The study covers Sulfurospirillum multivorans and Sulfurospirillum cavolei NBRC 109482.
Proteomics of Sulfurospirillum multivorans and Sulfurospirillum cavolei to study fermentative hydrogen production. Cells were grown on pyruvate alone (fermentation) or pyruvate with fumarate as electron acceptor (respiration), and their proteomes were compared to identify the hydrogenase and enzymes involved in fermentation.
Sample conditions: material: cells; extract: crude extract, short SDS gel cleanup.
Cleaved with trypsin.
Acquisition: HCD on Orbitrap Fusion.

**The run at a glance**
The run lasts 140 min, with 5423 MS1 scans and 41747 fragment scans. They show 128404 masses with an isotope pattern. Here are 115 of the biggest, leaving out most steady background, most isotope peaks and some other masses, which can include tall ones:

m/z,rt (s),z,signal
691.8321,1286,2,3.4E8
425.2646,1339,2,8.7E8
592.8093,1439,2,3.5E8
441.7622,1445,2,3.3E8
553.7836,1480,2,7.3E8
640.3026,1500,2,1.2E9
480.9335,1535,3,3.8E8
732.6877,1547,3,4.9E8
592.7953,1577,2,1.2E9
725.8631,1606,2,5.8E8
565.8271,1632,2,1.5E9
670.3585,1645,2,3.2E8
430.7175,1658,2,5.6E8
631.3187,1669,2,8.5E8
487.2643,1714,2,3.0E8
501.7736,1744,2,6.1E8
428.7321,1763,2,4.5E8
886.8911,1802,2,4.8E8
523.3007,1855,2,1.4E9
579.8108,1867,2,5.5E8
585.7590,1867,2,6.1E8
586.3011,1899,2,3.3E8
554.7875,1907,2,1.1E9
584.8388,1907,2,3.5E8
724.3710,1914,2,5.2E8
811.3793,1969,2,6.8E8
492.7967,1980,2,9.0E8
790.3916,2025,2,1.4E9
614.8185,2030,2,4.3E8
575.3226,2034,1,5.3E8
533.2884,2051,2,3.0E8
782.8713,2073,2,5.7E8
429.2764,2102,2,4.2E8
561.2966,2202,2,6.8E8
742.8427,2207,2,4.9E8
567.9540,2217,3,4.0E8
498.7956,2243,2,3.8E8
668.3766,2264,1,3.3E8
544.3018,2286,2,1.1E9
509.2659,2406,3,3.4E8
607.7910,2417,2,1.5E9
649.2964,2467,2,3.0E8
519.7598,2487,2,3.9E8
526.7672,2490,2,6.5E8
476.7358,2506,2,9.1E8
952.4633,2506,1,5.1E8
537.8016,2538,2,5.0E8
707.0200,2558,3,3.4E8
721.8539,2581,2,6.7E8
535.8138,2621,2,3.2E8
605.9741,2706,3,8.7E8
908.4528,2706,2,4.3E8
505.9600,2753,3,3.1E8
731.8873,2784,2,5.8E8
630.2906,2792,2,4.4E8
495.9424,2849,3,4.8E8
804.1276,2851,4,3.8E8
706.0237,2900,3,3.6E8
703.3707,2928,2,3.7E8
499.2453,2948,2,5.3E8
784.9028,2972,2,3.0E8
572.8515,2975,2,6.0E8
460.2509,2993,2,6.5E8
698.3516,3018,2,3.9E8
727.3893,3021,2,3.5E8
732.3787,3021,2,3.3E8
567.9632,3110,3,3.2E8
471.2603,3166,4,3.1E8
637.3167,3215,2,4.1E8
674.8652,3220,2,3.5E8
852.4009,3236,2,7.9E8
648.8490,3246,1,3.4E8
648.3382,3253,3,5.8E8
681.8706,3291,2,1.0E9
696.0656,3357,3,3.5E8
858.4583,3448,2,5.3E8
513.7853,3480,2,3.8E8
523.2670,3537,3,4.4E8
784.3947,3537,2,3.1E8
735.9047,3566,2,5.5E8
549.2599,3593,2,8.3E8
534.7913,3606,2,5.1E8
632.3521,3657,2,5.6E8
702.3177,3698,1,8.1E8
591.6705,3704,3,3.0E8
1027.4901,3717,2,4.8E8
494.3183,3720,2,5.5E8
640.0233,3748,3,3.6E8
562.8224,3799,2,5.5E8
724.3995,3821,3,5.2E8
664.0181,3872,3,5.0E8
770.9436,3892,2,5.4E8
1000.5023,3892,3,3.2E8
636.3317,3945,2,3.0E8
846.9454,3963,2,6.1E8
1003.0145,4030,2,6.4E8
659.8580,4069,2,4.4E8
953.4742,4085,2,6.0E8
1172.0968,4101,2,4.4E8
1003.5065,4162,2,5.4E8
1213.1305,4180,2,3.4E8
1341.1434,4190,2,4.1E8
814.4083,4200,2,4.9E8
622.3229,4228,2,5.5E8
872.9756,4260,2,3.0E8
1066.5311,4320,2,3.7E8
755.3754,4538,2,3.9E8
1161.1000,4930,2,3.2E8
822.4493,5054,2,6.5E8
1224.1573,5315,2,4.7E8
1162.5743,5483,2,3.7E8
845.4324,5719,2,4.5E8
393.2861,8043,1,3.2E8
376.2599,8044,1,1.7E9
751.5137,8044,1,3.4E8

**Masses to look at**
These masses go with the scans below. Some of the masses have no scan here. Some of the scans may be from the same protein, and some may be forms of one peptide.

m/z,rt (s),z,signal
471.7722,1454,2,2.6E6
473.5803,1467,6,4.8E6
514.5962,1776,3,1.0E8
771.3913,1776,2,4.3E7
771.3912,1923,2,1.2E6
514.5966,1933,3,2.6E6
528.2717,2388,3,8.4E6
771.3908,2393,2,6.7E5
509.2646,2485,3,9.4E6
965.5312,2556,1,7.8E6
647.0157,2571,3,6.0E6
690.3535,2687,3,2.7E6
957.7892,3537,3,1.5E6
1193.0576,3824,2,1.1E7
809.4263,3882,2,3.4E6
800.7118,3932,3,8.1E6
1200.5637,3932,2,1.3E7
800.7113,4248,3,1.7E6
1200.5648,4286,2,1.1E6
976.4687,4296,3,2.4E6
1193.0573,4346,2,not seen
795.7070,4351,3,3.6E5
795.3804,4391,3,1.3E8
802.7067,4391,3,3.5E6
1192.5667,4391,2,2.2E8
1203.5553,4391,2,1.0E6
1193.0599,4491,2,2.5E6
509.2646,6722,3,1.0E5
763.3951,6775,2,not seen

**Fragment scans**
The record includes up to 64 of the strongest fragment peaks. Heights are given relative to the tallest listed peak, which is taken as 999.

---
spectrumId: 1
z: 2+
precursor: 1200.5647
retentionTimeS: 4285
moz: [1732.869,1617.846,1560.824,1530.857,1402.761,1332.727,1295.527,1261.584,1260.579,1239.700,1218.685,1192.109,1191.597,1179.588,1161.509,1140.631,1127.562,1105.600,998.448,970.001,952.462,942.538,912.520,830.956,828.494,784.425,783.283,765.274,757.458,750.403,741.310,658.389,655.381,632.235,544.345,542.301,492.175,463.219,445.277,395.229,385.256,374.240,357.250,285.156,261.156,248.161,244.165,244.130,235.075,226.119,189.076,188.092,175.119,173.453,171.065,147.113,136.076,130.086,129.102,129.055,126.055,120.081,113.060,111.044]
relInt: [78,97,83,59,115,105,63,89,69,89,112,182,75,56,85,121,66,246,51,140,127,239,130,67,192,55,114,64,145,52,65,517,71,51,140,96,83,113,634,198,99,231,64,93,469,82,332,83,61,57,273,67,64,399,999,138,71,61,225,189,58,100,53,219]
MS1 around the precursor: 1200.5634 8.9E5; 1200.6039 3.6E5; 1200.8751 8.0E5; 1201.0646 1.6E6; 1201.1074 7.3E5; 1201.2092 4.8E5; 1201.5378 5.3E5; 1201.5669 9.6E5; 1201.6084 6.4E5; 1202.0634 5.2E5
Best match: SSTSM(ox)SADGPMNLYNAVNVAINK (confidence 99%)
From: L-asparagine amidohydrolase (ansA, A0AA86AQI4)
Ion assignments:
- y1-H2O, 129.102
- y1-NH3, 130.086
- imm. Y, 136.076
- y1, 147.113
- internal-SM(ox), 235.075
- y2-NH3, 244.130
- y2, 261.156
- internal-NAV, 285.156
- y3, 374.240
- y4, 445.277
- b5-H2O, 492.175
- y5, 544.345
- y6, 658.389
- y7, 757.458
- b8-H2O, 765.274
- b8, 783.283
- y8, 828.494
- y9, 942.538
- y10, 1105.600
- y11, 1218.685
- b13, 1295.527
- y12, 1332.727
- y14, 1560.824
- y15, 1617.846
- y16, 1732.869

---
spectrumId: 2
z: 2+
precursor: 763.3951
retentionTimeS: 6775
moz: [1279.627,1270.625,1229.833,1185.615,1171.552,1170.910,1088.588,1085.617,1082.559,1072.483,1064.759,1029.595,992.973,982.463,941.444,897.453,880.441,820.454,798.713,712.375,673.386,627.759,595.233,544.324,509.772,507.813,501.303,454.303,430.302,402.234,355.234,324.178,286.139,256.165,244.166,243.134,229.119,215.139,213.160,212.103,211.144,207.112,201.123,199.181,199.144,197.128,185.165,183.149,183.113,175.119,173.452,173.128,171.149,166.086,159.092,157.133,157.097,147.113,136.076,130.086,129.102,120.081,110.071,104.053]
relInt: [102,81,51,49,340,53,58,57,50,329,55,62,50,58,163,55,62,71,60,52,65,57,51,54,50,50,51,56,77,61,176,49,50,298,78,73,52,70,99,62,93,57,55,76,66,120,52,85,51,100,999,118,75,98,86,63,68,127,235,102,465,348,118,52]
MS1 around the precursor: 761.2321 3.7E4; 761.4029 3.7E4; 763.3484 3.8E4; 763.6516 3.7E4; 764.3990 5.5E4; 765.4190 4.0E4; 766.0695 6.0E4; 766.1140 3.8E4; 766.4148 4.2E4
Best match: GVVVVMNDEIHSAR (confidence 99%)
From: L-asparagine amidohydrolase (ansA, A0AA86AQI4)
Ion assignments:
- imm. M, 104.053
- imm. H, 110.071
- a2, 129.102
- b2, 157.097
- y1, 175.119
- b3, 256.165
- b4, 355.234
- b5, 454.303
- y6, 712.375
- y8, 941.444
- y9, 1072.483
- y10, 1171.552
- y11, 1270.625

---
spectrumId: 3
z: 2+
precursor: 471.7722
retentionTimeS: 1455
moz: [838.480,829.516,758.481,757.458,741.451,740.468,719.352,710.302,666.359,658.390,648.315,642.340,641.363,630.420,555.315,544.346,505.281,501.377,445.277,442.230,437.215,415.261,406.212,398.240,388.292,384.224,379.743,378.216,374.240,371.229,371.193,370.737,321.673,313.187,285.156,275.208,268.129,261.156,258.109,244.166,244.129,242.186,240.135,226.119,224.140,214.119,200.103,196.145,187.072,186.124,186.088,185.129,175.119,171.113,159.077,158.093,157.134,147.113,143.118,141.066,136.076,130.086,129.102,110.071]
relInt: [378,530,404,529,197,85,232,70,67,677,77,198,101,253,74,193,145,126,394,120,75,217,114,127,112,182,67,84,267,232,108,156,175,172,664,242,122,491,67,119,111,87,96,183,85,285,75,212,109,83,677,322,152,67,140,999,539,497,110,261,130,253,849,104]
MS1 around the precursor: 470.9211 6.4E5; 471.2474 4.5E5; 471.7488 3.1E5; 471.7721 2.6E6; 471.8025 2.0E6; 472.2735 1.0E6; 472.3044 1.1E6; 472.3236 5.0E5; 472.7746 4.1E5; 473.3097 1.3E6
Against scan 1, this peptide measures about 1457.58 Da lighter. Shared peaks include that scan's y1, y2, y3, y4, y5, y6 and y7.
Best match: NAVNVAINK (confidence 99%)
From: L-asparagine amidohydrolase (ansA, A0AA86AQI4)
Ion assignments:
- y1-H2O, 129.102
- y1-NH3, 130.086
- y1, 147.113
- a2, 158.093
- b2, 186.088
- y2-NH3, 244.129
- y2, 261.156
- b3-NH3, 268.129
- b3, 285.156
- internal-VNV, 313.187
- y3, 374.240
- internal-AVNV, 384.224
- internal-NVAI, 398.240
- y4, 445.277
- y5, 544.346
- y6-NH3, 641.363
- y6, 658.390
- y7, 757.458

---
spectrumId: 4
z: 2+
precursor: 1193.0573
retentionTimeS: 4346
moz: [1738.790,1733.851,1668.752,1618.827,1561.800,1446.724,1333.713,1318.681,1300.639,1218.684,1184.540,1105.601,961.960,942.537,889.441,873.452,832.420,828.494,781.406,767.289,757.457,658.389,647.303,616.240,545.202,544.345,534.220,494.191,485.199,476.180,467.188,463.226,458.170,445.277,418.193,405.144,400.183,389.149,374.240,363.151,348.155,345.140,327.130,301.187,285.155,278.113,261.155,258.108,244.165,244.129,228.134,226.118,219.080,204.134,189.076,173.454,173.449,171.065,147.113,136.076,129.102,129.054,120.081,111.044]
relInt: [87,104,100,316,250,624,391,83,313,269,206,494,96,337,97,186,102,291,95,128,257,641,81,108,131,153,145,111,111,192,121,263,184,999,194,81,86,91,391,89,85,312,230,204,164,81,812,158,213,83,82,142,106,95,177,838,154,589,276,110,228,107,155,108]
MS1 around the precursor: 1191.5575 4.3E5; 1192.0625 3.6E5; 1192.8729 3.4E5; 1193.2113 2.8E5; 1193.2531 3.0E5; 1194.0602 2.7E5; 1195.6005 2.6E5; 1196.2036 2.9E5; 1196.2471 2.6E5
Against scan 1, the neutral mass is about 15.01 Da lighter. Recurring here: scan 1's y4, y5, y6, y7, y8, y9, y10 and y11.
Best match: SSTSMSADGPMN(deam)LYNAVNVAINK (confidence 99%)
From: L-asparagine amidohydrolase (ansA, A0AA86AQI4)
Ion assignments:
- y1-H2O, 129.102
- imm. Y, 136.076
- y1, 147.113
- internal-SM, 219.080
- internal-IN, 228.134
- y2-NH3, 244.129
- b3-H2O, 258.108
- y2, 261.155
- internal-YN, 278.113
- internal-NAV, 285.155
- b4-H2O, 345.140
- b4, 363.151
- y3, 374.240
- internal-MSAD, 405.144
- y4, 445.277
- b5-H2O, 476.180
- b5, 494.191
- y5, 544.345
- y6, 658.389
- y7, 757.457
- b8, 767.289
- y14++, 781.406
- y8, 828.494
- y9, 942.537
- y10, 1105.601
- p-NH3++, 1184.540
- y11, 1218.684
- y12, 1333.713
- y14, 1561.800
- y15, 1618.827
- y16, 1733.851

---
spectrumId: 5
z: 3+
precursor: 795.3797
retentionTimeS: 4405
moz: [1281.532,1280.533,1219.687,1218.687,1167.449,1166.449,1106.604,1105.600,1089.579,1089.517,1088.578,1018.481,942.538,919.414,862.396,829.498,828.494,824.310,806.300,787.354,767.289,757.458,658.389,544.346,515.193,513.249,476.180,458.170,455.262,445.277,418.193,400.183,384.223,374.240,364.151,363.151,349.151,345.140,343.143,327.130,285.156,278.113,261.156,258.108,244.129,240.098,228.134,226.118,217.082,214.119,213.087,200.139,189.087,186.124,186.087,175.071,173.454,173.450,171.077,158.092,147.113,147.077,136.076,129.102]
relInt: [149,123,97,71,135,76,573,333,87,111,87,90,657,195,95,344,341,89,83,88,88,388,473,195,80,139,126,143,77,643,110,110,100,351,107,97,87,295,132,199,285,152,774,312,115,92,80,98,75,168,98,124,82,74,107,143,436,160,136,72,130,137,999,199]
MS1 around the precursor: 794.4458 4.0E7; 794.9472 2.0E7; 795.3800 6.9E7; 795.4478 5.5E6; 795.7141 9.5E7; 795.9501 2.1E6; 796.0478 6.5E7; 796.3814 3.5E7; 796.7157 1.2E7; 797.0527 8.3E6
Compared with scan 4, this peptide measures about 0.98 Da lighter. Shared peaks include scan 4's y4, y5, y6, y7, y8, y9, y10 and y11.
Best match: SSTSMSADGPMNLYNAVNVAINK (confidence 99%)
From: L-asparagine amidohydrolase (ansA, A0AA86AQI4)
Ion assignments:
- y1-H2O, 129.102
- imm. Y, 136.076
- a2, 147.077
- y1, 147.113
- internal-NA-CO, 158.092
- internal-ST-H2O, 171.077
- b2, 175.071
- internal-NA, 186.087
- internal-VN-CO, 186.124
- internal-ST, 189.087
- internal-NL-CO, 200.139
- internal-VN, 214.119
- internal-NL, 228.134
- y2-NH3, 244.129
- b3-H2O, 258.108
- y2, 261.156
- internal-YN, 278.113
- internal-NAV, 285.156
- internal-PMN, 343.143
- b4-H2O, 345.140
- internal-YNA, 349.151
- b4, 363.151
- y3, 374.240
- internal-AVNV, 384.223
- y4, 445.277
- b5-H2O, 476.180
- y5, 544.346
- y6, 658.389
- y7, 757.458
- b8, 767.289
- b9-H2O, 806.300
- b9, 824.310
- y8, 828.494
- y8 M+1, 829.498
- y9, 942.538
- y10-NH3, 1088.578
- y10-NH3 M+1, 1089.579
- y10, 1105.600
- b12, 1166.449
- y11, 1218.687
- y11 M+1, 1219.687

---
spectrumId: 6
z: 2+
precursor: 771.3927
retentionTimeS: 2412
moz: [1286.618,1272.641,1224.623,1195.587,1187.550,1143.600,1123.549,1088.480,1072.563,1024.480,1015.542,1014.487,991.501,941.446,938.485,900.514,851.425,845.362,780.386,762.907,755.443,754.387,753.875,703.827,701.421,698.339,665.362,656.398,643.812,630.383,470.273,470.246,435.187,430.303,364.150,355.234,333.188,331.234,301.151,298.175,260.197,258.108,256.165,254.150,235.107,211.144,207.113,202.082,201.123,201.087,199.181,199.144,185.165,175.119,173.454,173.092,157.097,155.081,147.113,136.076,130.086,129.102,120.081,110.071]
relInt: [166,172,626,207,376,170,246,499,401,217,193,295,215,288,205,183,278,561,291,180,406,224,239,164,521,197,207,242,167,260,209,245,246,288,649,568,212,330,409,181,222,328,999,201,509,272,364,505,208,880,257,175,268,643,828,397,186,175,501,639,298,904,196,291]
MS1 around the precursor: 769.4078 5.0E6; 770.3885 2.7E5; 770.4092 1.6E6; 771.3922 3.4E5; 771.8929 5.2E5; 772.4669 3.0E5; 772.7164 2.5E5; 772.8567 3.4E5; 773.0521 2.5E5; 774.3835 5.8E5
Against scan 2, this peptide measures about 16.00 Da heavier. Shared peaks include that scan's b2, b3, b4, y1 and y8. Shifted by that mass: scan 2's y9 to 1088.480, y10 to 1187.550, y11 to 1286.618.
Best match: GVVVVM(ox)NDEIHSAR (confidence 99%)
From: L-asparagine amidohydrolase (ansA, A0AA86AQI4)
Ion assignments:
- imm. H, 110.071
- a2, 129.102
- b2, 157.097
- y1, 175.119
- b3, 256.165
- y3, 333.188
- b4, 355.234
- y4, 470.246
- y11++, 643.812
- y8, 941.446
- y9-CH4SO, 1024.480
- y9, 1088.480
- y10-CH4SO, 1123.549
- y10, 1187.550
- y11, 1286.618

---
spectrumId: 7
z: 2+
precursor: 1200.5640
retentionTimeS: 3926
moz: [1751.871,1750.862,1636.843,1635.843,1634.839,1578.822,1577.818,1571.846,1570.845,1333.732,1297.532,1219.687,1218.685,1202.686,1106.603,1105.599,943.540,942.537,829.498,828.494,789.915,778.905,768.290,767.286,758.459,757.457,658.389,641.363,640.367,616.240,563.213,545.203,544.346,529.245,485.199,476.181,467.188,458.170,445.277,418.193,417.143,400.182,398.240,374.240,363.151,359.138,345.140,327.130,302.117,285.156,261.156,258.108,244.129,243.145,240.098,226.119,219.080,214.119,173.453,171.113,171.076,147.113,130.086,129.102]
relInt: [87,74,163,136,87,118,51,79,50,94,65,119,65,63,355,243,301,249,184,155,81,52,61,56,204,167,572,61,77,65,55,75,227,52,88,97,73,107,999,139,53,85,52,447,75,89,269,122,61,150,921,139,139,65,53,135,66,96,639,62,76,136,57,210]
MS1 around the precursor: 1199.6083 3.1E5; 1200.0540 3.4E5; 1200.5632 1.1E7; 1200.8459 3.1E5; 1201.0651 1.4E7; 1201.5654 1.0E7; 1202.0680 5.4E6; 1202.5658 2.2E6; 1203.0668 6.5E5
The same precursor as scan 1, but 6 min earlier. A modification may sit on another residue here, which would move the fragments between the two sites. Shared peaks include that scan's y4, y5, y6, y7, y8, y9, y10 and y11.
Best match: SSTSMSADGPM(ox)NLYNAVNVAINK (confidence 99%)
From: L-asparagine amidohydrolase (ansA, A0AA86AQI4)
Ion assignments:
- y1-H2O, 129.102
- y1-NH3, 130.086
- y1, 147.113
- internal-AV, 171.113
- internal-VN, 214.119
- internal-SM, 219.080
- y2-H2O, 243.145
- y2-NH3, 244.129
- b3-H2O, 258.108
- y2, 261.156
- internal-NAV, 285.156
- internal-GPM(ox), 302.117
- b4-H2O, 345.140
- internal-PM(ox)N, 359.138
- b4, 363.151
- y3, 374.240
- internal-NVAI, 398.240
- internal-DGPM(ox), 417.143
- y4, 445.277
- b5-H2O, 476.181
- y5, 544.346
- b6-H2O, 563.213
- y6-NH3, 641.363
- y6, 658.389
- y7, 757.457
- b8, 767.286
- y8, 828.494
- y9, 942.537
- y10, 1105.599
- y11, 1218.685

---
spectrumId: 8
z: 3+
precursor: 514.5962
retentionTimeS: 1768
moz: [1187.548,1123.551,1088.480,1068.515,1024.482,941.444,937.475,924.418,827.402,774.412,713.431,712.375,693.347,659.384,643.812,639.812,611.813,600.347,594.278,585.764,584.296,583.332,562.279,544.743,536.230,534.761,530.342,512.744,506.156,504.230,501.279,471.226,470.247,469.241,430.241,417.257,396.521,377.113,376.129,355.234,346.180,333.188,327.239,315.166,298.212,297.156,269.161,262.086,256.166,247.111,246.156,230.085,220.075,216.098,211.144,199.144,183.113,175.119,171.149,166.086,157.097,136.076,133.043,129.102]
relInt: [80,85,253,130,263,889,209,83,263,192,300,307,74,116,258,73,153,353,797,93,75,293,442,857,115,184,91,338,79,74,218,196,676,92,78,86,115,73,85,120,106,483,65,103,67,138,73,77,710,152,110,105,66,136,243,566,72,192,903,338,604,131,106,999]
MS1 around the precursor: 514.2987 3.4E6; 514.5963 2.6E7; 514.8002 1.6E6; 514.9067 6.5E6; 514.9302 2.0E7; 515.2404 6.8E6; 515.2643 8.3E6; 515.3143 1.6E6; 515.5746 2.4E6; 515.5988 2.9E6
Same neutral mass as scan 6, at another charge, but 11 min earlier. The peaks in common include scan 6's b4, y1, y3, y4, y8, y9, y10 and y11++.
Best match: GVVVVM(ox)NDEIHSAR (confidence 99%)
From: L-asparagine amidohydrolase (ansA, A0AA86AQI4)
Ion assignments:
- a2, 129.102
- b2, 157.097
- internal-VV-CO, 171.149
- y1, 175.119
- internal-VV, 199.144
- y2, 246.156
- internal-VM(ox), 247.111
- b3, 256.166
- internal-M(ox)N, 262.086
- internal-VVV, 298.212
- a4, 327.239
- y3, 333.188
- internal-VVM(ox), 346.180
- b4, 355.234
- internal-M(ox)ND, 377.113
- y4, 470.247
- y8++, 471.226
- internal-M(ox)NDE, 506.156
- y9-CH4SO++, 512.744
- y9-NH3++, 536.230
- y9++, 544.743
- y10-CH4SO++, 562.279
- y5, 583.332
- y10-NH3++, 585.764
- y10++, 594.278
- y11-CH4SO++, 611.813
- b12-H2O++, 639.812
- y11++, 643.812
- y12++, 693.347
- y6, 712.375
- y7, 827.402
- y8-NH3, 924.418
- y8, 941.444
- y9-CH4SO, 1024.482
- y9, 1088.480
- y10-CH4SO, 1123.551
- y10, 1187.548
Probable co-eluting peptide: C(cam)SQVMYDEINKR (3+), giving b3 376.129, y3 417.257, y4 530.342, y5 659.384, y6 774.412, y7 937.475, y8 1068.515

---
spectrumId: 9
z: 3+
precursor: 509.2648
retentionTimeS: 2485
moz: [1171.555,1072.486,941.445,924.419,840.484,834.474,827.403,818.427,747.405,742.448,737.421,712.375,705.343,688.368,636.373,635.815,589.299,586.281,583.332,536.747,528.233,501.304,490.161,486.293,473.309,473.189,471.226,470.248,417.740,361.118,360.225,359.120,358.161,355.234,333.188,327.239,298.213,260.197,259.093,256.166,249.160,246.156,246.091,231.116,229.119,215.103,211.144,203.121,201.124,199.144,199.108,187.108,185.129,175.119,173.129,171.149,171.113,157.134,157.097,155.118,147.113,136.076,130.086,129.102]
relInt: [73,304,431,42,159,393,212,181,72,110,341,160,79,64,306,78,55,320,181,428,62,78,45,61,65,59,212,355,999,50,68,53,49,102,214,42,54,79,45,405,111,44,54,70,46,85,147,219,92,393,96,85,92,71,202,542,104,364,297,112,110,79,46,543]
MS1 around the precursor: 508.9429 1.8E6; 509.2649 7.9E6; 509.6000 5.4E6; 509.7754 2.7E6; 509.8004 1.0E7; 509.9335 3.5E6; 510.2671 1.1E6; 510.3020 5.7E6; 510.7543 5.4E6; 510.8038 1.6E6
Same neutral mass as scan 2, in a different charge state, but 71 min earlier. The peaks in common include scan 2's b2, b3, b4, y1, y6, y8, y9 and y10.
Best match: GVVVVMNDEIHSAR (confidence 99%)
From: L-asparagine amidohydrolase (ansA, A0AA86AQI4)
Ion assignments:
- a2, 129.102
- b2, 157.097
- internal-VV-CO, 171.149
- y1, 175.119
- internal-VV, 199.144
- internal-VM-CO, 203.121
- internal-VM, 231.116
- internal-MN, 246.091
- y2, 246.156
- b3, 256.166
- internal-VVV, 298.213
- a4, 327.239
- y3, 333.188
- b4, 355.234
- internal-DEI, 358.161
- internal-NDE, 359.120
- internal-MND, 361.118
- y4, 470.248
- y8++, 471.226
- internal-MNDE, 490.161
- y9-NH3++, 528.233
- y9++, 536.747
- y5, 583.332
- y10++, 586.281
- y11++, 635.815
- y6, 712.375
- y7, 827.403
- y8-NH3, 924.419
- y8, 941.445
- y9, 1072.486
- y10, 1171.555

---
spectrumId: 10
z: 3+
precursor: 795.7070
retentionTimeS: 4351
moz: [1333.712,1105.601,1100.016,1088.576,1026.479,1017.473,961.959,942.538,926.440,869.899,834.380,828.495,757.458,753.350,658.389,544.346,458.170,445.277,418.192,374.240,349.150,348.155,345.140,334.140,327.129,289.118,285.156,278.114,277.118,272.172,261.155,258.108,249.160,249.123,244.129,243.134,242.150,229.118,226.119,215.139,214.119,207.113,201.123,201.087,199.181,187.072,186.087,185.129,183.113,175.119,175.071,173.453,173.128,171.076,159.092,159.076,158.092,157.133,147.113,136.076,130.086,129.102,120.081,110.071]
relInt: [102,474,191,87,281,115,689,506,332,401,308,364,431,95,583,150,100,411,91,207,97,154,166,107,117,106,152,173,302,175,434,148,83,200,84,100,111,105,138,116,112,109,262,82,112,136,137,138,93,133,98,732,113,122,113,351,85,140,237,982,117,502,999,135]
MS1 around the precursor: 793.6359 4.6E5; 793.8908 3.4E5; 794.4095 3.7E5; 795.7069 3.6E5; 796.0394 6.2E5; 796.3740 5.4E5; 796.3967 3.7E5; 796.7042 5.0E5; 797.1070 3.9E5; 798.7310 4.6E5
Same neutral mass as scan 4, at another charge and at about the same time. Shared peaks include scan 4's y4, y5, y6, y7, y8, y9, y10 and y12.
Best match: SSTSMSADGPMN(deam)LYNAVNVAINK (confidence 95%)
From: L-asparagine amidohydrolase (ansA, A0AA86AQI4)
Ion assignments:
- y1-H2O, 129.102
- y1-NH3, 130.086
- imm. Y, 136.076
- y1, 147.113
- b2, 175.071
- y2-NH3, 244.129
- b3-H2O, 258.108
- y2, 261.155
- internal-NAV, 285.156
- b4-H2O, 345.140
- internal-YNA, 349.150
- y3, 374.240
- y4, 445.277
- y5, 544.346
- y6, 658.389
- y7, 757.458
- y8, 828.495
- y9, 942.538
- y10-NH3, 1088.576
- y10, 1105.601
- y12, 1333.712

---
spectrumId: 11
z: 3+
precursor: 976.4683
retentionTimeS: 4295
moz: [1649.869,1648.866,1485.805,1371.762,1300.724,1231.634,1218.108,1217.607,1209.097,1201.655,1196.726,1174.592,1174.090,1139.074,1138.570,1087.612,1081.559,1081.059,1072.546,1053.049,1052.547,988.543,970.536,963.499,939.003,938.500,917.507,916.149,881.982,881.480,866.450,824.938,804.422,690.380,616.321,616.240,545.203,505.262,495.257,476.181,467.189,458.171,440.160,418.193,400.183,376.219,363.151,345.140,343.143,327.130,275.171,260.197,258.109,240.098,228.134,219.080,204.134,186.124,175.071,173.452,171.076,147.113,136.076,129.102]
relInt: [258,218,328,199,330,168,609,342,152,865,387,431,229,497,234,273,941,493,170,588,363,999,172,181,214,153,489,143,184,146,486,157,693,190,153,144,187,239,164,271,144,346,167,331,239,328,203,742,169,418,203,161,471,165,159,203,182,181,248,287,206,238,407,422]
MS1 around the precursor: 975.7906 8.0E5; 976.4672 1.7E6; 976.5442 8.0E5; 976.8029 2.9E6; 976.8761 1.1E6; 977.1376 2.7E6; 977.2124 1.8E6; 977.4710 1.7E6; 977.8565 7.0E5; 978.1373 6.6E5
Relative to scan 5, this peptide measures about 543.27 Da heavier. Recurring here: that scan's b2, b4 and y1. Shifted by that mass: that scan's y2 to 804.422 (y7 here), y3 to 917.507 (y8 here), y4 to 988.543 (y9 here), y5 to 1087.612 (y10 here), y6 to 1201.655 (y11 here).
Best match: SSTSMSADGPMNLYNAVNVAINK(cam)ETAGK (confidence 90%)
From: L-asparagine amidohydrolase (ansA, A0AA86AQI4)
Ion assignments:
- y1-H2O, 129.102
- imm. Y, 136.076
- y1, 147.113
- b2, 175.071
- y2-H2O, 186.124
- y2, 204.134
- internal-SM, 219.080
- internal-NL, 228.134
- b3-H2O, 258.109
- y3, 275.171
- internal-PMN, 343.143
- b4-H2O, 345.140
- b4, 363.151
- y4, 376.219
- b5-H2O, 476.181
- y5, 505.262
- y6, 690.380
- y7, 804.422
- y15++, 824.938
- y16++, 881.480
- y16++ M+1, 881.982
- y8, 917.507
- y17++, 938.500
- y17++ M+1, 939.003
- y9-H2O, 970.536
- y9, 988.543
- y19++, 1052.547
- y19++ M+1, 1053.049
- y20-NH3++, 1072.546
- y20++, 1081.059
- y20++ M+1, 1081.559
- y10, 1087.612
- y21++, 1138.570
- y21++ M+1, 1139.074
- y22++, 1174.090
- y22++ M+1, 1174.592
- y11, 1201.655
- y23-NH3++, 1209.097
- y23++, 1217.607
- y23++ M+1, 1218.108
- y12, 1300.724
- y13, 1371.762
- y14, 1485.805
- y15, 1648.866
- y15 M+1, 1649.869

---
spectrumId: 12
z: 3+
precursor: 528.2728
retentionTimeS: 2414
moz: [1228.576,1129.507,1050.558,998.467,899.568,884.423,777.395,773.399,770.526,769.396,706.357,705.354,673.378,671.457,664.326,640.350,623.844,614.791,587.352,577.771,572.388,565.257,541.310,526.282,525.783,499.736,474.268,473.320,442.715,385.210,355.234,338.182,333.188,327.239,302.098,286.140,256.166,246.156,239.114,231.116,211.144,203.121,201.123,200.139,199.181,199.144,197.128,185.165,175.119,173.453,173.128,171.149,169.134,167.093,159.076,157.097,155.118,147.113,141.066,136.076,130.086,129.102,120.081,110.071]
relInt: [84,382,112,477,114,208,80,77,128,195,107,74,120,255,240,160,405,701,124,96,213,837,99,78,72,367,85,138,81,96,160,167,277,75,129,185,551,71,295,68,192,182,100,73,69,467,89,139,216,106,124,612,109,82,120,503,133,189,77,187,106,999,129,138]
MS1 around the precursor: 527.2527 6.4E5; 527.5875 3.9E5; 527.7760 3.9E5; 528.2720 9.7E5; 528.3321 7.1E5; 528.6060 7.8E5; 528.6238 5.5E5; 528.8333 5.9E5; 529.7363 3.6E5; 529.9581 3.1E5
Relative to scan 2, the neutral mass is about 57.02 Da heavier. Recurring here: that scan's b2, b3, b4 and y1. Shifted by that mass: that scan's y6 to 769.396, y8 to 998.467, y9 to 1129.507, y10 to 1228.576.
Best match: GVVVVMNDEIH(cam)SAR (confidence 75%)
From: L-asparagine amidohydrolase (ansA, A0AA86AQI4), if the peptide is right
Ion assignments:
- imm. H, 110.071
- a2, 129.102
- internal-SA-H2O, 141.066
- b2, 157.097
- internal-SA, 159.076
- internal-VV-CO, 171.149
- y1, 175.119
- internal-VV, 199.144
- internal-VM-CO, 203.121
- internal-VM, 231.116
- y2, 246.156
- b3, 256.166
- a4, 327.239
- y3, 333.188
- b4, 355.234
- y7++, 442.715
- y8++, 499.736
- y9++, 565.257
- y10++, 614.791
- y5, 640.350
- y11++, 664.326
- y6, 769.396
- y7, 884.423
- y8, 998.467
- y9, 1129.507
- y10, 1228.576

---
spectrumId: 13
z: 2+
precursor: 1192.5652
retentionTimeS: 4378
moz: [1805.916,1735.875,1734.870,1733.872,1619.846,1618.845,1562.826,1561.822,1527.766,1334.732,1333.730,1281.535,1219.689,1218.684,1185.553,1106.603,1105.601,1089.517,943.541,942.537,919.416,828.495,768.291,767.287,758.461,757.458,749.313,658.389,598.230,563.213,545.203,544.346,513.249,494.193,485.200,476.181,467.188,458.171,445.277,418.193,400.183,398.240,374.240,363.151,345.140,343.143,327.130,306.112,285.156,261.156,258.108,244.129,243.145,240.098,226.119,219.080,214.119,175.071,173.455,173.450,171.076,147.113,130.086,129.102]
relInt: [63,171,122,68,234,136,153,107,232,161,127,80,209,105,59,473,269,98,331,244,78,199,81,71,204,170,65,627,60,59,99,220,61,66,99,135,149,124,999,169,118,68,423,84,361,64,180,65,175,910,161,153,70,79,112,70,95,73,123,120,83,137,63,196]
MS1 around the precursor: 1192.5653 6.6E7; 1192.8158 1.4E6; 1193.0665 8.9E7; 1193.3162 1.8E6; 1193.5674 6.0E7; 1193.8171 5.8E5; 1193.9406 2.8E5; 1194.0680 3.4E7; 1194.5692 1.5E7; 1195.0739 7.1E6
Same neutral mass as scan 5, at another charge and at about the same time. The peaks in common include scan 5's y4, y5, y6, y7, y8, y9, y10 and y11.
Best match: SSTSMSADGPMNLYNAVNVAINK (confidence 99%)
From: L-asparagine amidohydrolase (ansA, A0AA86AQI4)
Ion assignments:
- y1-H2O, 129.102
- y1-NH3, 130.086
- y1, 147.113
- b2, 175.071
- internal-VN, 214.119
- internal-SM, 219.080
- y2-H2O, 243.145
- y2-NH3, 244.129
- b3-H2O, 258.108
- y2, 261.156
- internal-NAV, 285.156
- internal-SMS, 306.112
- internal-PMN, 343.143
- b4-H2O, 345.140
- b4, 363.151
- y3, 374.240
- internal-NVAI, 398.240
- y4, 445.277
- b5-H2O, 476.181
- b5, 494.193
- y5, 544.346
- b6-H2O, 563.213
- y6, 658.389
- y7, 757.458
- b8, 767.287
- y8, 828.495
- y9, 942.537
- y10, 1105.601
- y11, 1218.684

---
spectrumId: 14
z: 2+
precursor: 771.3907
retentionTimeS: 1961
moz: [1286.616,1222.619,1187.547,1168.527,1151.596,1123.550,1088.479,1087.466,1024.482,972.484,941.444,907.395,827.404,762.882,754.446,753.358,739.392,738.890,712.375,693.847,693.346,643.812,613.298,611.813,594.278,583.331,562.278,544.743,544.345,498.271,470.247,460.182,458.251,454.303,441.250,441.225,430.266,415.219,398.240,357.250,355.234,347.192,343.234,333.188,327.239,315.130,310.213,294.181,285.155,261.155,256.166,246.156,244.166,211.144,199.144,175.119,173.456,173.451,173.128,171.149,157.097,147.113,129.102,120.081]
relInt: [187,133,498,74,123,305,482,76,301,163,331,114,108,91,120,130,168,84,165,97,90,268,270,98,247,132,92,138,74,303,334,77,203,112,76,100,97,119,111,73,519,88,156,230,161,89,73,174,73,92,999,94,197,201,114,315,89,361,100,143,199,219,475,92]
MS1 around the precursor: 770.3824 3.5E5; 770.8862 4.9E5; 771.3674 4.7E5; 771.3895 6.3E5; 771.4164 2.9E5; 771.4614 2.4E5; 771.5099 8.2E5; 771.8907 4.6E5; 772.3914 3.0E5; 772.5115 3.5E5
Same neutral mass as scan 8, in a different charge state, but 3 min later. Shared peaks include that scan's y7, y8, y9, y9++, y10, y10++, y11++ and y12++.
Best match: GVVVVM(ox)NDEIHSAR (confidence 99%)
From: L-asparagine amidohydrolase (ansA, A0AA86AQI4)
Ion assignments:
- a2, 129.102
- b2, 157.097
- internal-VV-CO, 171.149
- y1, 175.119
- internal-VV, 199.144
- y2, 246.156
- b3, 256.166
- a4, 327.239
- y3, 333.188
- b4, 355.234
- b5, 454.303
- y4, 470.247
- y9++, 544.743
- y10-CH4SO++, 562.278
- y5, 583.331
- y10++, 594.278
- y11-CH4SO++, 611.813
- y11++, 643.812
- y12++, 693.346
- y12++ M+1, 693.847
- y6, 712.375
- p-CH4SO++, 739.392
- p-NH3++, 762.882
- y7, 827.404
- y8, 941.444
- y9-CH4SO, 1024.482
- y9, 1088.479
- y10-CH4SO, 1123.550
- y10, 1187.547
- y11-CH4SO, 1222.619
- y11, 1286.616

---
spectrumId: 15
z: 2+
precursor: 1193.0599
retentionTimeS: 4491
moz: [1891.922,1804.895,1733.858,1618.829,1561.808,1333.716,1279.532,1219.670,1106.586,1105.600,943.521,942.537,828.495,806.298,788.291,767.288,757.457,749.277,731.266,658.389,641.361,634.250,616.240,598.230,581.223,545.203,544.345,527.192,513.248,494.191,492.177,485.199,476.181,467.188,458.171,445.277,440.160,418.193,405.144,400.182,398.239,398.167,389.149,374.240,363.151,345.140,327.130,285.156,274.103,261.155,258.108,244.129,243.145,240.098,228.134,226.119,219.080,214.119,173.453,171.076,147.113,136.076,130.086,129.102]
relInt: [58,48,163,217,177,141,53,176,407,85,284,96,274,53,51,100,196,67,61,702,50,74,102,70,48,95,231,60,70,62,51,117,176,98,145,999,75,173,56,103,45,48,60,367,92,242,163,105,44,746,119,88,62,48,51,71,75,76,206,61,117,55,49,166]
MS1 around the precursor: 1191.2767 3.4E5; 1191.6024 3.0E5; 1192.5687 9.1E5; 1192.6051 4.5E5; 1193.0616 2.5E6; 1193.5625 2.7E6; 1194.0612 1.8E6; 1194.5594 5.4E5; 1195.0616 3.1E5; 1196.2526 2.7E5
Same precursor as scan 4, but 2 min later. A modification may sit on another residue here, which would move the fragments between the two sites. Shared peaks include scan 4's y5, y6, y7, y8, y12, y14, y15 and y16.
Best match: SSTSMSADGPMNLYN(deam)AVNVAINK (confidence 98%)
From: L-asparagine amidohydrolase (ansA, A0AA86AQI4)
Ion assignments:
- y1-H2O, 129.102
- y1-NH3, 130.086
- imm. Y, 136.076
- y1, 147.113
- internal-VN, 214.119
- internal-SM, 219.080
- internal-NL, 228.134
- y2-H2O, 243.145
- y2-NH3, 244.129
- b3-H2O, 258.108
- y2, 261.155
- internal-SAD, 274.103
- internal-AVN, 285.156
- b4-H2O, 345.140
- b4, 363.151
- y3, 374.240
- internal-NVAI, 398.239
- internal-N(deam)AVN, 400.182
- internal-MSAD, 405.144
- y4, 445.277
- b5-H2O, 476.181
- b5, 494.191
- y5, 544.345
- b6, 581.223
- b7-H2O, 634.250
- y6-NH3, 641.361
- y6, 658.389
- b8-H2O, 749.277
- y7, 757.457
- b8, 767.288
- b9-H2O, 806.298
- y8, 828.495
- y9, 943.521
- y10, 1106.586
- y11, 1219.670
- b13, 1279.532
- y12, 1333.716
- y14, 1561.808
- y15, 1618.829
- y16, 1733.858
- y17, 1804.895
- y18, 1891.922

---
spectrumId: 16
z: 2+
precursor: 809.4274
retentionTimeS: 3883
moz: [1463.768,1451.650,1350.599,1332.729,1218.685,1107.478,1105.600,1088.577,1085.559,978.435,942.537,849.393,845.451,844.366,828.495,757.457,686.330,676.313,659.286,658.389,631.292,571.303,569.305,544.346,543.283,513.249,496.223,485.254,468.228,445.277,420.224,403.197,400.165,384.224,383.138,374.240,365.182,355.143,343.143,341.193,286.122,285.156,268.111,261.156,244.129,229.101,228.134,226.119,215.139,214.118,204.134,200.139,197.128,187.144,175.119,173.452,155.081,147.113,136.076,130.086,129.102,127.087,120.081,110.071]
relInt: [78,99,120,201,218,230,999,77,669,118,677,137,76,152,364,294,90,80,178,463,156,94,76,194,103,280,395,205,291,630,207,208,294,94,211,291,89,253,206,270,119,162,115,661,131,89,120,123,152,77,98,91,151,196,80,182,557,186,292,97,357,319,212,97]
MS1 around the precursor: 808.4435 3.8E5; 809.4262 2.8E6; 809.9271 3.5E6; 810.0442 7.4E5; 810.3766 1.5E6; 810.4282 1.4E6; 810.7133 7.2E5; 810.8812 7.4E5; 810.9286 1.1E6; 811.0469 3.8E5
Against scan 3, the neutral mass is about 675.31 Da heavier. Shared peaks include scan 3's y1, y2, y3, y4, y5, y6 and y7.
Best match: GPMNLYNAVNVAINK (confidence 99%)
From: L-asparagine amidohydrolase (ansA, A0AA86AQI4)
Ion assignments:
- a2, 127.087
- y1-H2O, 129.102
- y1-NH3, 130.086
- imm. Y, 136.076
- y1, 147.113
- b2, 155.081
- internal-NL-CO, 200.139
- internal-VN, 214.118
- internal-NL, 228.134
- internal-PM, 229.101
- y2-NH3, 244.129
- y2, 261.156
- b3-H2O, 268.111
- internal-NAV, 285.156
- b3, 286.122
- internal-PMN, 343.143
- y3, 374.240
- b4-NH3, 383.138
- internal-AVNV, 384.224
- b4, 400.165
- y4, 445.277
- a5, 485.254
- b5-NH3, 496.223
- b5, 513.249
- y5, 544.346
- y6, 658.389
- b6-NH3, 659.286
- b6, 676.313
- y7, 757.457
- y8, 828.495
- b8-NH3, 844.366
- y9, 942.537
- y10-NH3, 1088.577
- y10, 1105.600
- y11, 1218.685
- y12, 1332.729
- y13, 1463.768

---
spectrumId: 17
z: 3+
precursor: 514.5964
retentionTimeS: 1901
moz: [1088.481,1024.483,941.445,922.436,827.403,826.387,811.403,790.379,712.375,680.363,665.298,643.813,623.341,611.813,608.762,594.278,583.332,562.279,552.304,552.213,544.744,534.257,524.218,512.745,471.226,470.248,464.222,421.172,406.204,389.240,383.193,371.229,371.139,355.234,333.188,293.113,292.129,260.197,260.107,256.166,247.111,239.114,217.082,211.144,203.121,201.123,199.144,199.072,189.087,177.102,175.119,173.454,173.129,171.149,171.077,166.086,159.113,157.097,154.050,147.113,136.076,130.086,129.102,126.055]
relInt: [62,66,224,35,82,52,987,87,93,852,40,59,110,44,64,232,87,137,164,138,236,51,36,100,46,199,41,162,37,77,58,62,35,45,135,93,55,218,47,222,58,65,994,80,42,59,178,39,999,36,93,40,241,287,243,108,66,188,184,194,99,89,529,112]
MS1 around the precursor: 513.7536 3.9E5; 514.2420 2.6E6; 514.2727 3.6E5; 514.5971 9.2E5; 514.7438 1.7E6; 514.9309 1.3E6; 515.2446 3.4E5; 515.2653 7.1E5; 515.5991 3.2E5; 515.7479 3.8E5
The same neutral mass as scan 14, in a different charge state. The peaks in common include scan 14's y5, y6, y7, y8, y9, y9++, y10++ and y11++.
Best match: GVVVVM(ox)NDEIHSAR (confidence 99%)
From: L-asparagine amidohydrolase (ansA, A0AA86AQI4)
Ion assignments:
- a2, 129.102
- b2, 157.097
- y1, 175.119
- b3, 256.166
- y3, 333.188
- b4, 355.234
- y4, 470.248
- y8++, 471.226
- y9-CH4SO++, 512.745
- y9++, 544.744
- y10-CH4SO++, 562.279
- y5, 583.332
- y10++, 594.278
- y11-CH4SO++, 611.813
- y11++, 643.813
- y6, 712.375
- y7, 827.403
- y8, 941.445
- y9-CH4SO, 1024.483
- y9, 1088.481

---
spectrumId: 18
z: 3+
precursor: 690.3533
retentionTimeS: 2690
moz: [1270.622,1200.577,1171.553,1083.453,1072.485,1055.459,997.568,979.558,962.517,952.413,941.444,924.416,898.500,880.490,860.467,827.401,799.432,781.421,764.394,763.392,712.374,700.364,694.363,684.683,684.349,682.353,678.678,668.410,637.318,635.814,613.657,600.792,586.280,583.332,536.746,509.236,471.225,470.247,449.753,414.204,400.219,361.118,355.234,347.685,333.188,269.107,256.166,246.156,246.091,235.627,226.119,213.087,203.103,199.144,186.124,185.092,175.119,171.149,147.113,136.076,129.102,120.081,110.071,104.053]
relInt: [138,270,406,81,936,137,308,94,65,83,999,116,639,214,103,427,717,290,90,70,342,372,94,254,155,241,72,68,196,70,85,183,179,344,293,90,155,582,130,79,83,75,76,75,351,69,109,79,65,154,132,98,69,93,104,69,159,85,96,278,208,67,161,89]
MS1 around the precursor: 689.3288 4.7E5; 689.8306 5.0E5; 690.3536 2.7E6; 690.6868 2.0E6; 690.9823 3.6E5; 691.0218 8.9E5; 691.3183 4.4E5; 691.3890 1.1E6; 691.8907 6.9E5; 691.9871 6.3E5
Against scan 2, this peptide measures about 543.26 Da heavier. The peaks in common include scan 2's y1, y6, y8, y9, y10 and y11. Shifted by that mass: scan 2's b2 to 700.364 (b7 here), b3 to 799.432 (b8 here), b4 to 898.500 (b9 here), b5 to 997.568 (b10 here).
Best match: ETAGK(cam)GVVVVMNDEIHSAR (confidence 70%)
From: L-asparagine amidohydrolase (ansA, A0AA86AQI4), if the peptide is right
Ion assignments:
- imm. M, 104.053
- imm. H, 110.071
- internal-VV-CO, 171.149
- y1, 175.119
- internal-VV, 199.144
- a2, 203.103
- b2-H2O, 213.087
- y4++, 235.627
- internal-MN, 246.091
- y2, 246.156
- internal-GVV, 256.166
- y3, 333.188
- y6-H2O++, 347.685
- internal-GVVV, 355.234
- internal-MND, 361.118
- b8++, 400.219
- y7++, 414.204
- b9++, 449.753
- y4, 470.247
- y8++, 471.225
- y9++, 536.746
- y5, 583.332
- y10++, 586.280
- y17+++, 613.657
- y11++, 635.814
- b7-H2O, 682.353
- p-H2O+++, 684.349
- p-NH3+++, 684.683
- y6-H2O, 694.363
- b7, 700.364
- y6, 712.374
- y14++, 763.392
- b8-H2O, 781.421
- b8, 799.432
- y7, 827.401
- b9-H2O, 880.490
- b9, 898.500
- y8-NH3, 924.416
- y8, 941.444
- b10-H2O, 979.558
- b10, 997.568
- y9-NH3, 1055.459
- y9, 1072.485
- y10, 1171.553
- y11, 1270.622

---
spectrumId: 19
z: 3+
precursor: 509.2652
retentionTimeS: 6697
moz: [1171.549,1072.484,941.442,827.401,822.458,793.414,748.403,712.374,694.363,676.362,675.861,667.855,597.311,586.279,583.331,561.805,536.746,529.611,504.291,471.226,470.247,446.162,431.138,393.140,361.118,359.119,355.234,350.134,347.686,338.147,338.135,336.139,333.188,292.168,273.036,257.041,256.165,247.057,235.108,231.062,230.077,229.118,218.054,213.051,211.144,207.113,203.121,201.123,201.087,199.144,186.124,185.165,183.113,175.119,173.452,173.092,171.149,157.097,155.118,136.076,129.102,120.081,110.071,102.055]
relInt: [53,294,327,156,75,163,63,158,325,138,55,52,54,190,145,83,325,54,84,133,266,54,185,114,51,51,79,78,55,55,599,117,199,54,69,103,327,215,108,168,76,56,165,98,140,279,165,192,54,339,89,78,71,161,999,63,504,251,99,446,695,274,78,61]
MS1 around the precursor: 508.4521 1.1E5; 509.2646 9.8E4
Same precursor as scan 9, but 70 min later. Shared peaks include scan 9's y6, y7, y8, y8++, y9, y9++, y10 and y10++.
Best match: GVVVVMNDEIHSAR (confidence 99%)
From: L-asparagine amidohydrolase (ansA, A0AA86AQI4)
Ion assignments:
- imm. E, 102.055
- imm. H, 110.071
- a2, 129.102
- b2, 157.097
- y1, 175.119
- b3, 256.165
- y5++, 292.168
- y3, 333.188
- y6-H2O++, 347.686
- b4, 355.234
- internal-NDE, 359.119
- internal-MND, 361.118
- y4, 470.247
- y8++, 471.226
- y9++, 536.746
- y5, 583.331
- y10++, 586.279
- y6-H2O, 694.363
- y6, 712.374
- y7, 827.401
- y8, 941.442
- y9, 1072.484
- y10, 1171.549

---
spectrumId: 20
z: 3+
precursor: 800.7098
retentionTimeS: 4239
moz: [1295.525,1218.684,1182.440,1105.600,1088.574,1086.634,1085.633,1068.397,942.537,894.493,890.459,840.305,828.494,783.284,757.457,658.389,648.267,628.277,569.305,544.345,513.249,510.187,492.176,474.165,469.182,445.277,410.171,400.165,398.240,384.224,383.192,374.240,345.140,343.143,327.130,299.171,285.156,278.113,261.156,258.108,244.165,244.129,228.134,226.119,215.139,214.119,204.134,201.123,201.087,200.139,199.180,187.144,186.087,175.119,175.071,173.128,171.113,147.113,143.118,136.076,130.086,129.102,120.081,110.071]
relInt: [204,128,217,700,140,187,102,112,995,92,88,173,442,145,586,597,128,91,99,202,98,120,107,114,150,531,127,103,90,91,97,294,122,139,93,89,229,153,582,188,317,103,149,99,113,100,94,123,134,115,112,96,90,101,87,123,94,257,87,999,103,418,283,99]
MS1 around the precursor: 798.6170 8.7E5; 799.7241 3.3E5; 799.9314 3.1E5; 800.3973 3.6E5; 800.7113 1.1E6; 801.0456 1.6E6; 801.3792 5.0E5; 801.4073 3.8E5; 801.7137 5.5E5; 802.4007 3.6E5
Same neutral mass as scan 7, at another charge, but 5 min later. A modification may sit on another residue here, which would move the fragments between the two sites. Shared peaks include that scan's y4, y5, y6, y7, y8, y9, y10 and y11.
Best match: SSTSM(ox)SADGPMNLYNAVNVAINK (confidence 99%)
From: L-asparagine amidohydrolase (ansA, A0AA86AQI4)
Ion assignments:
- y1-H2O, 129.102
- y1-NH3, 130.086
- imm. Y, 136.076
- internal-AV-CO, 143.118
- y1, 147.113
- internal-AV, 171.113
- b2, 175.071
- internal-NA, 186.087
- internal-NL-CO, 200.139
- internal-VN, 214.119
- internal-NL, 228.134
- y2-NH3, 244.129
- b3-H2O, 258.108
- y2, 261.156
- internal-YN, 278.113
- internal-NAV, 285.156
- internal-AIN, 299.171
- internal-PMN, 343.143
- b4-H2O, 345.140
- y3, 374.240
- internal-AVNV, 384.224
- internal-NVAI, 398.240
- internal-GPMN, 400.165
- y4, 445.277
- b5-H2O, 492.176
- b5, 510.187
- y5, 544.345
- y6, 658.389
- y7, 757.457
- b8, 783.284
- y8, 828.494
- b9, 840.305
- y9, 942.537
- b11, 1068.397
- y10-NH3, 1088.574
- y10, 1105.600
- b12, 1182.440
- y11, 1218.684
- b13, 1295.525

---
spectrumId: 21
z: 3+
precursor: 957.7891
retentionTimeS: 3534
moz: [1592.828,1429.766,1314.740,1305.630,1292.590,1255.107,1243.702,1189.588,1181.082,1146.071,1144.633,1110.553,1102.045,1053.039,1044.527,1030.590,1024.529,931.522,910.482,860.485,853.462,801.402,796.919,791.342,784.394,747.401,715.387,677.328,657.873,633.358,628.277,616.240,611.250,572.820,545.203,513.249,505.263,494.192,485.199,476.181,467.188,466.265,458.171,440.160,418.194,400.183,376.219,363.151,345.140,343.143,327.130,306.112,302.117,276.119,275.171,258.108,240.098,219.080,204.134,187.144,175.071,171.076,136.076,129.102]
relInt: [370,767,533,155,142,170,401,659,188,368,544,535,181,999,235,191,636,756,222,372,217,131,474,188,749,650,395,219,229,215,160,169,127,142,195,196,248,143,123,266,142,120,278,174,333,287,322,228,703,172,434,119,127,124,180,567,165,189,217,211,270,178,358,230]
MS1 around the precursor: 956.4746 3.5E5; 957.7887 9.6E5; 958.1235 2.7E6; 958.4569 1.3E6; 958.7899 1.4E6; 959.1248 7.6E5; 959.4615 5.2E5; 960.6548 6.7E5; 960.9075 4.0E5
Against scan 11, this peptide measures about 56.04 Da lighter. Shared peaks include scan 11's b2, b4, y2, y3, y4 and y5. Moved by the same mass, divided by the ion's charge: that scan's y14 to 1429.766, y15 to 1592.828, y15++ to 796.919, y16++ to 853.462, y17++ to 910.482.
Best match: SSTSMSADGPMNLYN(deam)AVNVAINKETAGK (confidence 99%)
From: L-asparagine amidohydrolase (ansA, A0AA86AQI4)
Ion assignments:
- y1-H2O, 129.102
- imm. Y, 136.076
- b2, 175.071
- y2, 204.134
- internal-SM, 219.080
- b3-H2O, 258.108
- y3, 275.171
- b3, 276.119
- internal-SMS, 306.112
- internal-PMN, 343.143
- b4-H2O, 345.140
- b4, 363.151
- y4, 376.219
- internal-N(deam)AVN, 400.183
- y9++, 466.265
- b5-H2O, 476.181
- b5, 494.192
- y5, 505.263
- y11++, 572.820
- y6, 633.358
- y13++, 657.873
- y14++, 715.387
- y7, 747.401
- y15++, 796.919
- y16++, 853.462
- y8, 860.485
- y17++, 910.482
- y9, 931.522
- y19++, 1024.529
- y10, 1030.590
- y20-NH3++, 1044.527
- y20++, 1053.039
- y21-NH3++, 1102.045
- y21++, 1110.553
- y11, 1144.633
- y22++, 1146.071
- y23-NH3++, 1181.082
- y23++, 1189.588
- y12, 1243.702
- y24++, 1255.107
- y13, 1314.740
- y14, 1429.766
- y15, 1592.828

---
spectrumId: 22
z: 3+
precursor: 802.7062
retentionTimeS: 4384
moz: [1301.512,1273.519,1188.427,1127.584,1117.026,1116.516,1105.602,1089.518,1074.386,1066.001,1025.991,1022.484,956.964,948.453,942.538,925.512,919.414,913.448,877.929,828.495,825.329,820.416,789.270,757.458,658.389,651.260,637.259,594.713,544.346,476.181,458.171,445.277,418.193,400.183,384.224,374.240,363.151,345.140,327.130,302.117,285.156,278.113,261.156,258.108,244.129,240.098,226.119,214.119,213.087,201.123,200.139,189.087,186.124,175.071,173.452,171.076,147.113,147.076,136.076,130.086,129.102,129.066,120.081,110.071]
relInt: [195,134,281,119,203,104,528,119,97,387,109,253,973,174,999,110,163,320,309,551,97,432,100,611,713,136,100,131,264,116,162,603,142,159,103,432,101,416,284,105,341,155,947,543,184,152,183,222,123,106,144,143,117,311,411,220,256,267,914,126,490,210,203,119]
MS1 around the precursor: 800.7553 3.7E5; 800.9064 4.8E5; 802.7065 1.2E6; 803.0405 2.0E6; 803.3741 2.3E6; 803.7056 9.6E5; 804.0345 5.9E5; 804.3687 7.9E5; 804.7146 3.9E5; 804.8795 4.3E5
Compared with scan 5, this peptide measures about 21.98 Da heavier. Shared peaks include scan 5's y3, y4, y5, y6, y7, y8, y9 and y10. Shifted by that mass: that scan's b8 to 789.270, b12 to 1188.427.
Best match: SSTSMSADGPMNLYNAVNVAINK and a sodium ion in place of a proton (+21.982 Da), position not fixed by the fragments (confidence 90%)
From: L-asparagine amidohydrolase (ansA, A0AA86AQI4)
Ion assignments:
- y1-H2O, 129.102
- y1-NH3, 130.086
- imm. Y, 136.076
- a2, 147.076
- y1, 147.113
- internal-ST-H2O, 171.076
- b2, 175.071
- internal-VN-CO, 186.124
- internal-ST, 189.087
- internal-VN, 214.119
- y2-NH3, 244.129
- b3-H2O, 258.108
- y2, 261.156
- internal-YN, 278.113
- internal-NAV, 285.156
- b4-H2O, 345.140
- b4, 363.151
- y3, 374.240
- internal-AVNV, 384.224
- y4, 445.277
- b5-H2O, 476.181
- y5, 544.346
- y6, 658.389
- y7, 757.458
- b8, 789.270
- y8, 828.495
- y16++, 877.929
- y17++, 913.448
- y9-NH3, 925.512
- y9, 942.538
- y18-NH3++, 948.453
- y18++, 956.964
- y19++, 1022.484
- y20++, 1066.001
- b11, 1074.386
- y10, 1105.602
- y21++, 1116.516
- y21++ M+1, 1117.026
- b12, 1188.427
- a13, 1273.519
- b13, 1301.512

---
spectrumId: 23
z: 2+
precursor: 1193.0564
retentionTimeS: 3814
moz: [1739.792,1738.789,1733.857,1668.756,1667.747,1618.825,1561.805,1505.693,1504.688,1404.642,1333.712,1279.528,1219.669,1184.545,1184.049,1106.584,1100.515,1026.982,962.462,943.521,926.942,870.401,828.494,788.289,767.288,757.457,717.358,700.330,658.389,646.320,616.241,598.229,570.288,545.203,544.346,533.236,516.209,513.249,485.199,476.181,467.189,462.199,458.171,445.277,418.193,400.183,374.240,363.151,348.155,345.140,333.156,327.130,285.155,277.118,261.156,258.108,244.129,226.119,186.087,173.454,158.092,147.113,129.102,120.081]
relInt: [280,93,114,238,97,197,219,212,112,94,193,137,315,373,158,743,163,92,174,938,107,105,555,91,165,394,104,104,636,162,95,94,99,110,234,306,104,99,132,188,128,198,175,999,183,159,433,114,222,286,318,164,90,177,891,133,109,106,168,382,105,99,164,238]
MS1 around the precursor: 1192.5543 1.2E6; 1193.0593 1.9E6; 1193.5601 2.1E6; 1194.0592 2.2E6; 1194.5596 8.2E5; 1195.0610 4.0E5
The same neutral mass as scan 10, at another charge, but 9 min earlier. A modification may sit on another residue here, which would move the fragments between the two sites. Recurring here: scan 10's y2, y3, y4, y5, y6, y7, y8 and y12.
Best match: SSTSMSADGPMNLYN(deam)AVNVAINK (confidence 99%)
From: L-asparagine amidohydrolase (ansA, A0AA86AQI4)
Ion assignments:
- y1-H2O, 129.102
- y1, 147.113
- y2-NH3, 244.129
- b3-H2O, 258.108
- y2, 261.156
- internal-AVN, 285.155
- b4-H2O, 345.140
- b4, 363.151
- y3, 374.240
- internal-N(deam)AVN, 400.183
- y4, 445.277
- b5-H2O, 476.181
- y5, 544.346
- y6, 658.389
- y7, 757.457
- b8, 767.288
- y8, 828.494
- y9, 943.521
- y10, 1106.584
- p-H2O++, 1184.049
- p-NH3++, 1184.545
- y11, 1219.669
- b13, 1279.528
- y12, 1333.712
- y14, 1561.805
- y15, 1618.825
- y16, 1733.857

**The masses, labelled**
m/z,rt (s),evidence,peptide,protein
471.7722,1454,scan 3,NAVNVAINK,ansA
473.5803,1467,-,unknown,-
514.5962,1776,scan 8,GVVVVM(ox)NDEIHSAR,ansA
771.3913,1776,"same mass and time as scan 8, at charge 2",GVVVVM(ox)NDEIHSAR,ansA
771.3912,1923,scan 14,GVVVVM(ox)NDEIHSAR,ansA
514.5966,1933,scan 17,GVVVVM(ox)NDEIHSAR,ansA
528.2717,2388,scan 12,GVVVVMNDEIH(cam)SAR (uncertain),"ansA, if the peptide is right"
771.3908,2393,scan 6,GVVVVM(ox)NDEIHSAR,ansA
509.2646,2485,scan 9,GVVVVMNDEIHSAR,ansA
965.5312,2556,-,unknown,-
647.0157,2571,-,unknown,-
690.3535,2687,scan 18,ETAGK(cam)GVVVVMNDEIHSAR (uncertain),"ansA, if the peptide is right"
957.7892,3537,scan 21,SSTSMSADGPMNLYN(deam)AVNVAINKETAGK,ansA
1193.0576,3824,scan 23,SSTSMSADGPMNLYN(deam)AVNVAINK,ansA
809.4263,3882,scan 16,GPMNLYNAVNVAINK,ansA
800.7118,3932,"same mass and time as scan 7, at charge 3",SSTSMSADGPM(ox)NLYNAVNVAINK,ansA
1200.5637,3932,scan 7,SSTSMSADGPM(ox)NLYNAVNVAINK,ansA
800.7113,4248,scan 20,SSTSM(ox)SADGPMNLYNAVNVAINK,ansA
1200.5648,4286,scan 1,SSTSM(ox)SADGPMNLYNAVNVAINK,ansA
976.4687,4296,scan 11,SSTSMSADGPMNLYNAVNVAINK(cam)ETAGK,ansA
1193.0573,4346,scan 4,SSTSMSADGPMN(deam)LYNAVNVAINK,ansA
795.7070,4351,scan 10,SSTSMSADGPMN(deam)LYNAVNVAINK,ansA
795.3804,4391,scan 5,SSTSMSADGPMNLYNAVNVAINK,ansA
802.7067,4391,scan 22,"SSTSMSADGPMNLYNAVNVAINK plus a sodium ion in place of a proton (+21.982 Da), site not determined",ansA
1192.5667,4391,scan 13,SSTSMSADGPMNLYNAVNVAINK,ansA
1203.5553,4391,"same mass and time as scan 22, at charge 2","SSTSMSADGPMNLYNAVNVAINK and a sodium ion in place of a proton (+21.982 Da), position not fixed by the fragments",ansA
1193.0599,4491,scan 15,SSTSMSADGPMNLYN(deam)AVNVAINK,ansA
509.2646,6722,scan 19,GVVVVMNDEIHSAR,ansA
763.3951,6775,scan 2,GVVVVMNDEIHSAR,ansA

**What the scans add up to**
- Scans 1, 2, 3, 4, 5, 6, 7, 8, 9, 10, 11, 13, 14, 15, 16, 17, 19, 20, 21, 22 and 23: 5 peptides of L-asparagine amidohydrolase (ansA, A0AA86AQI4). These scans cover residues 139-180 of its 348 residues. Scans 12 and 18 may belong here too.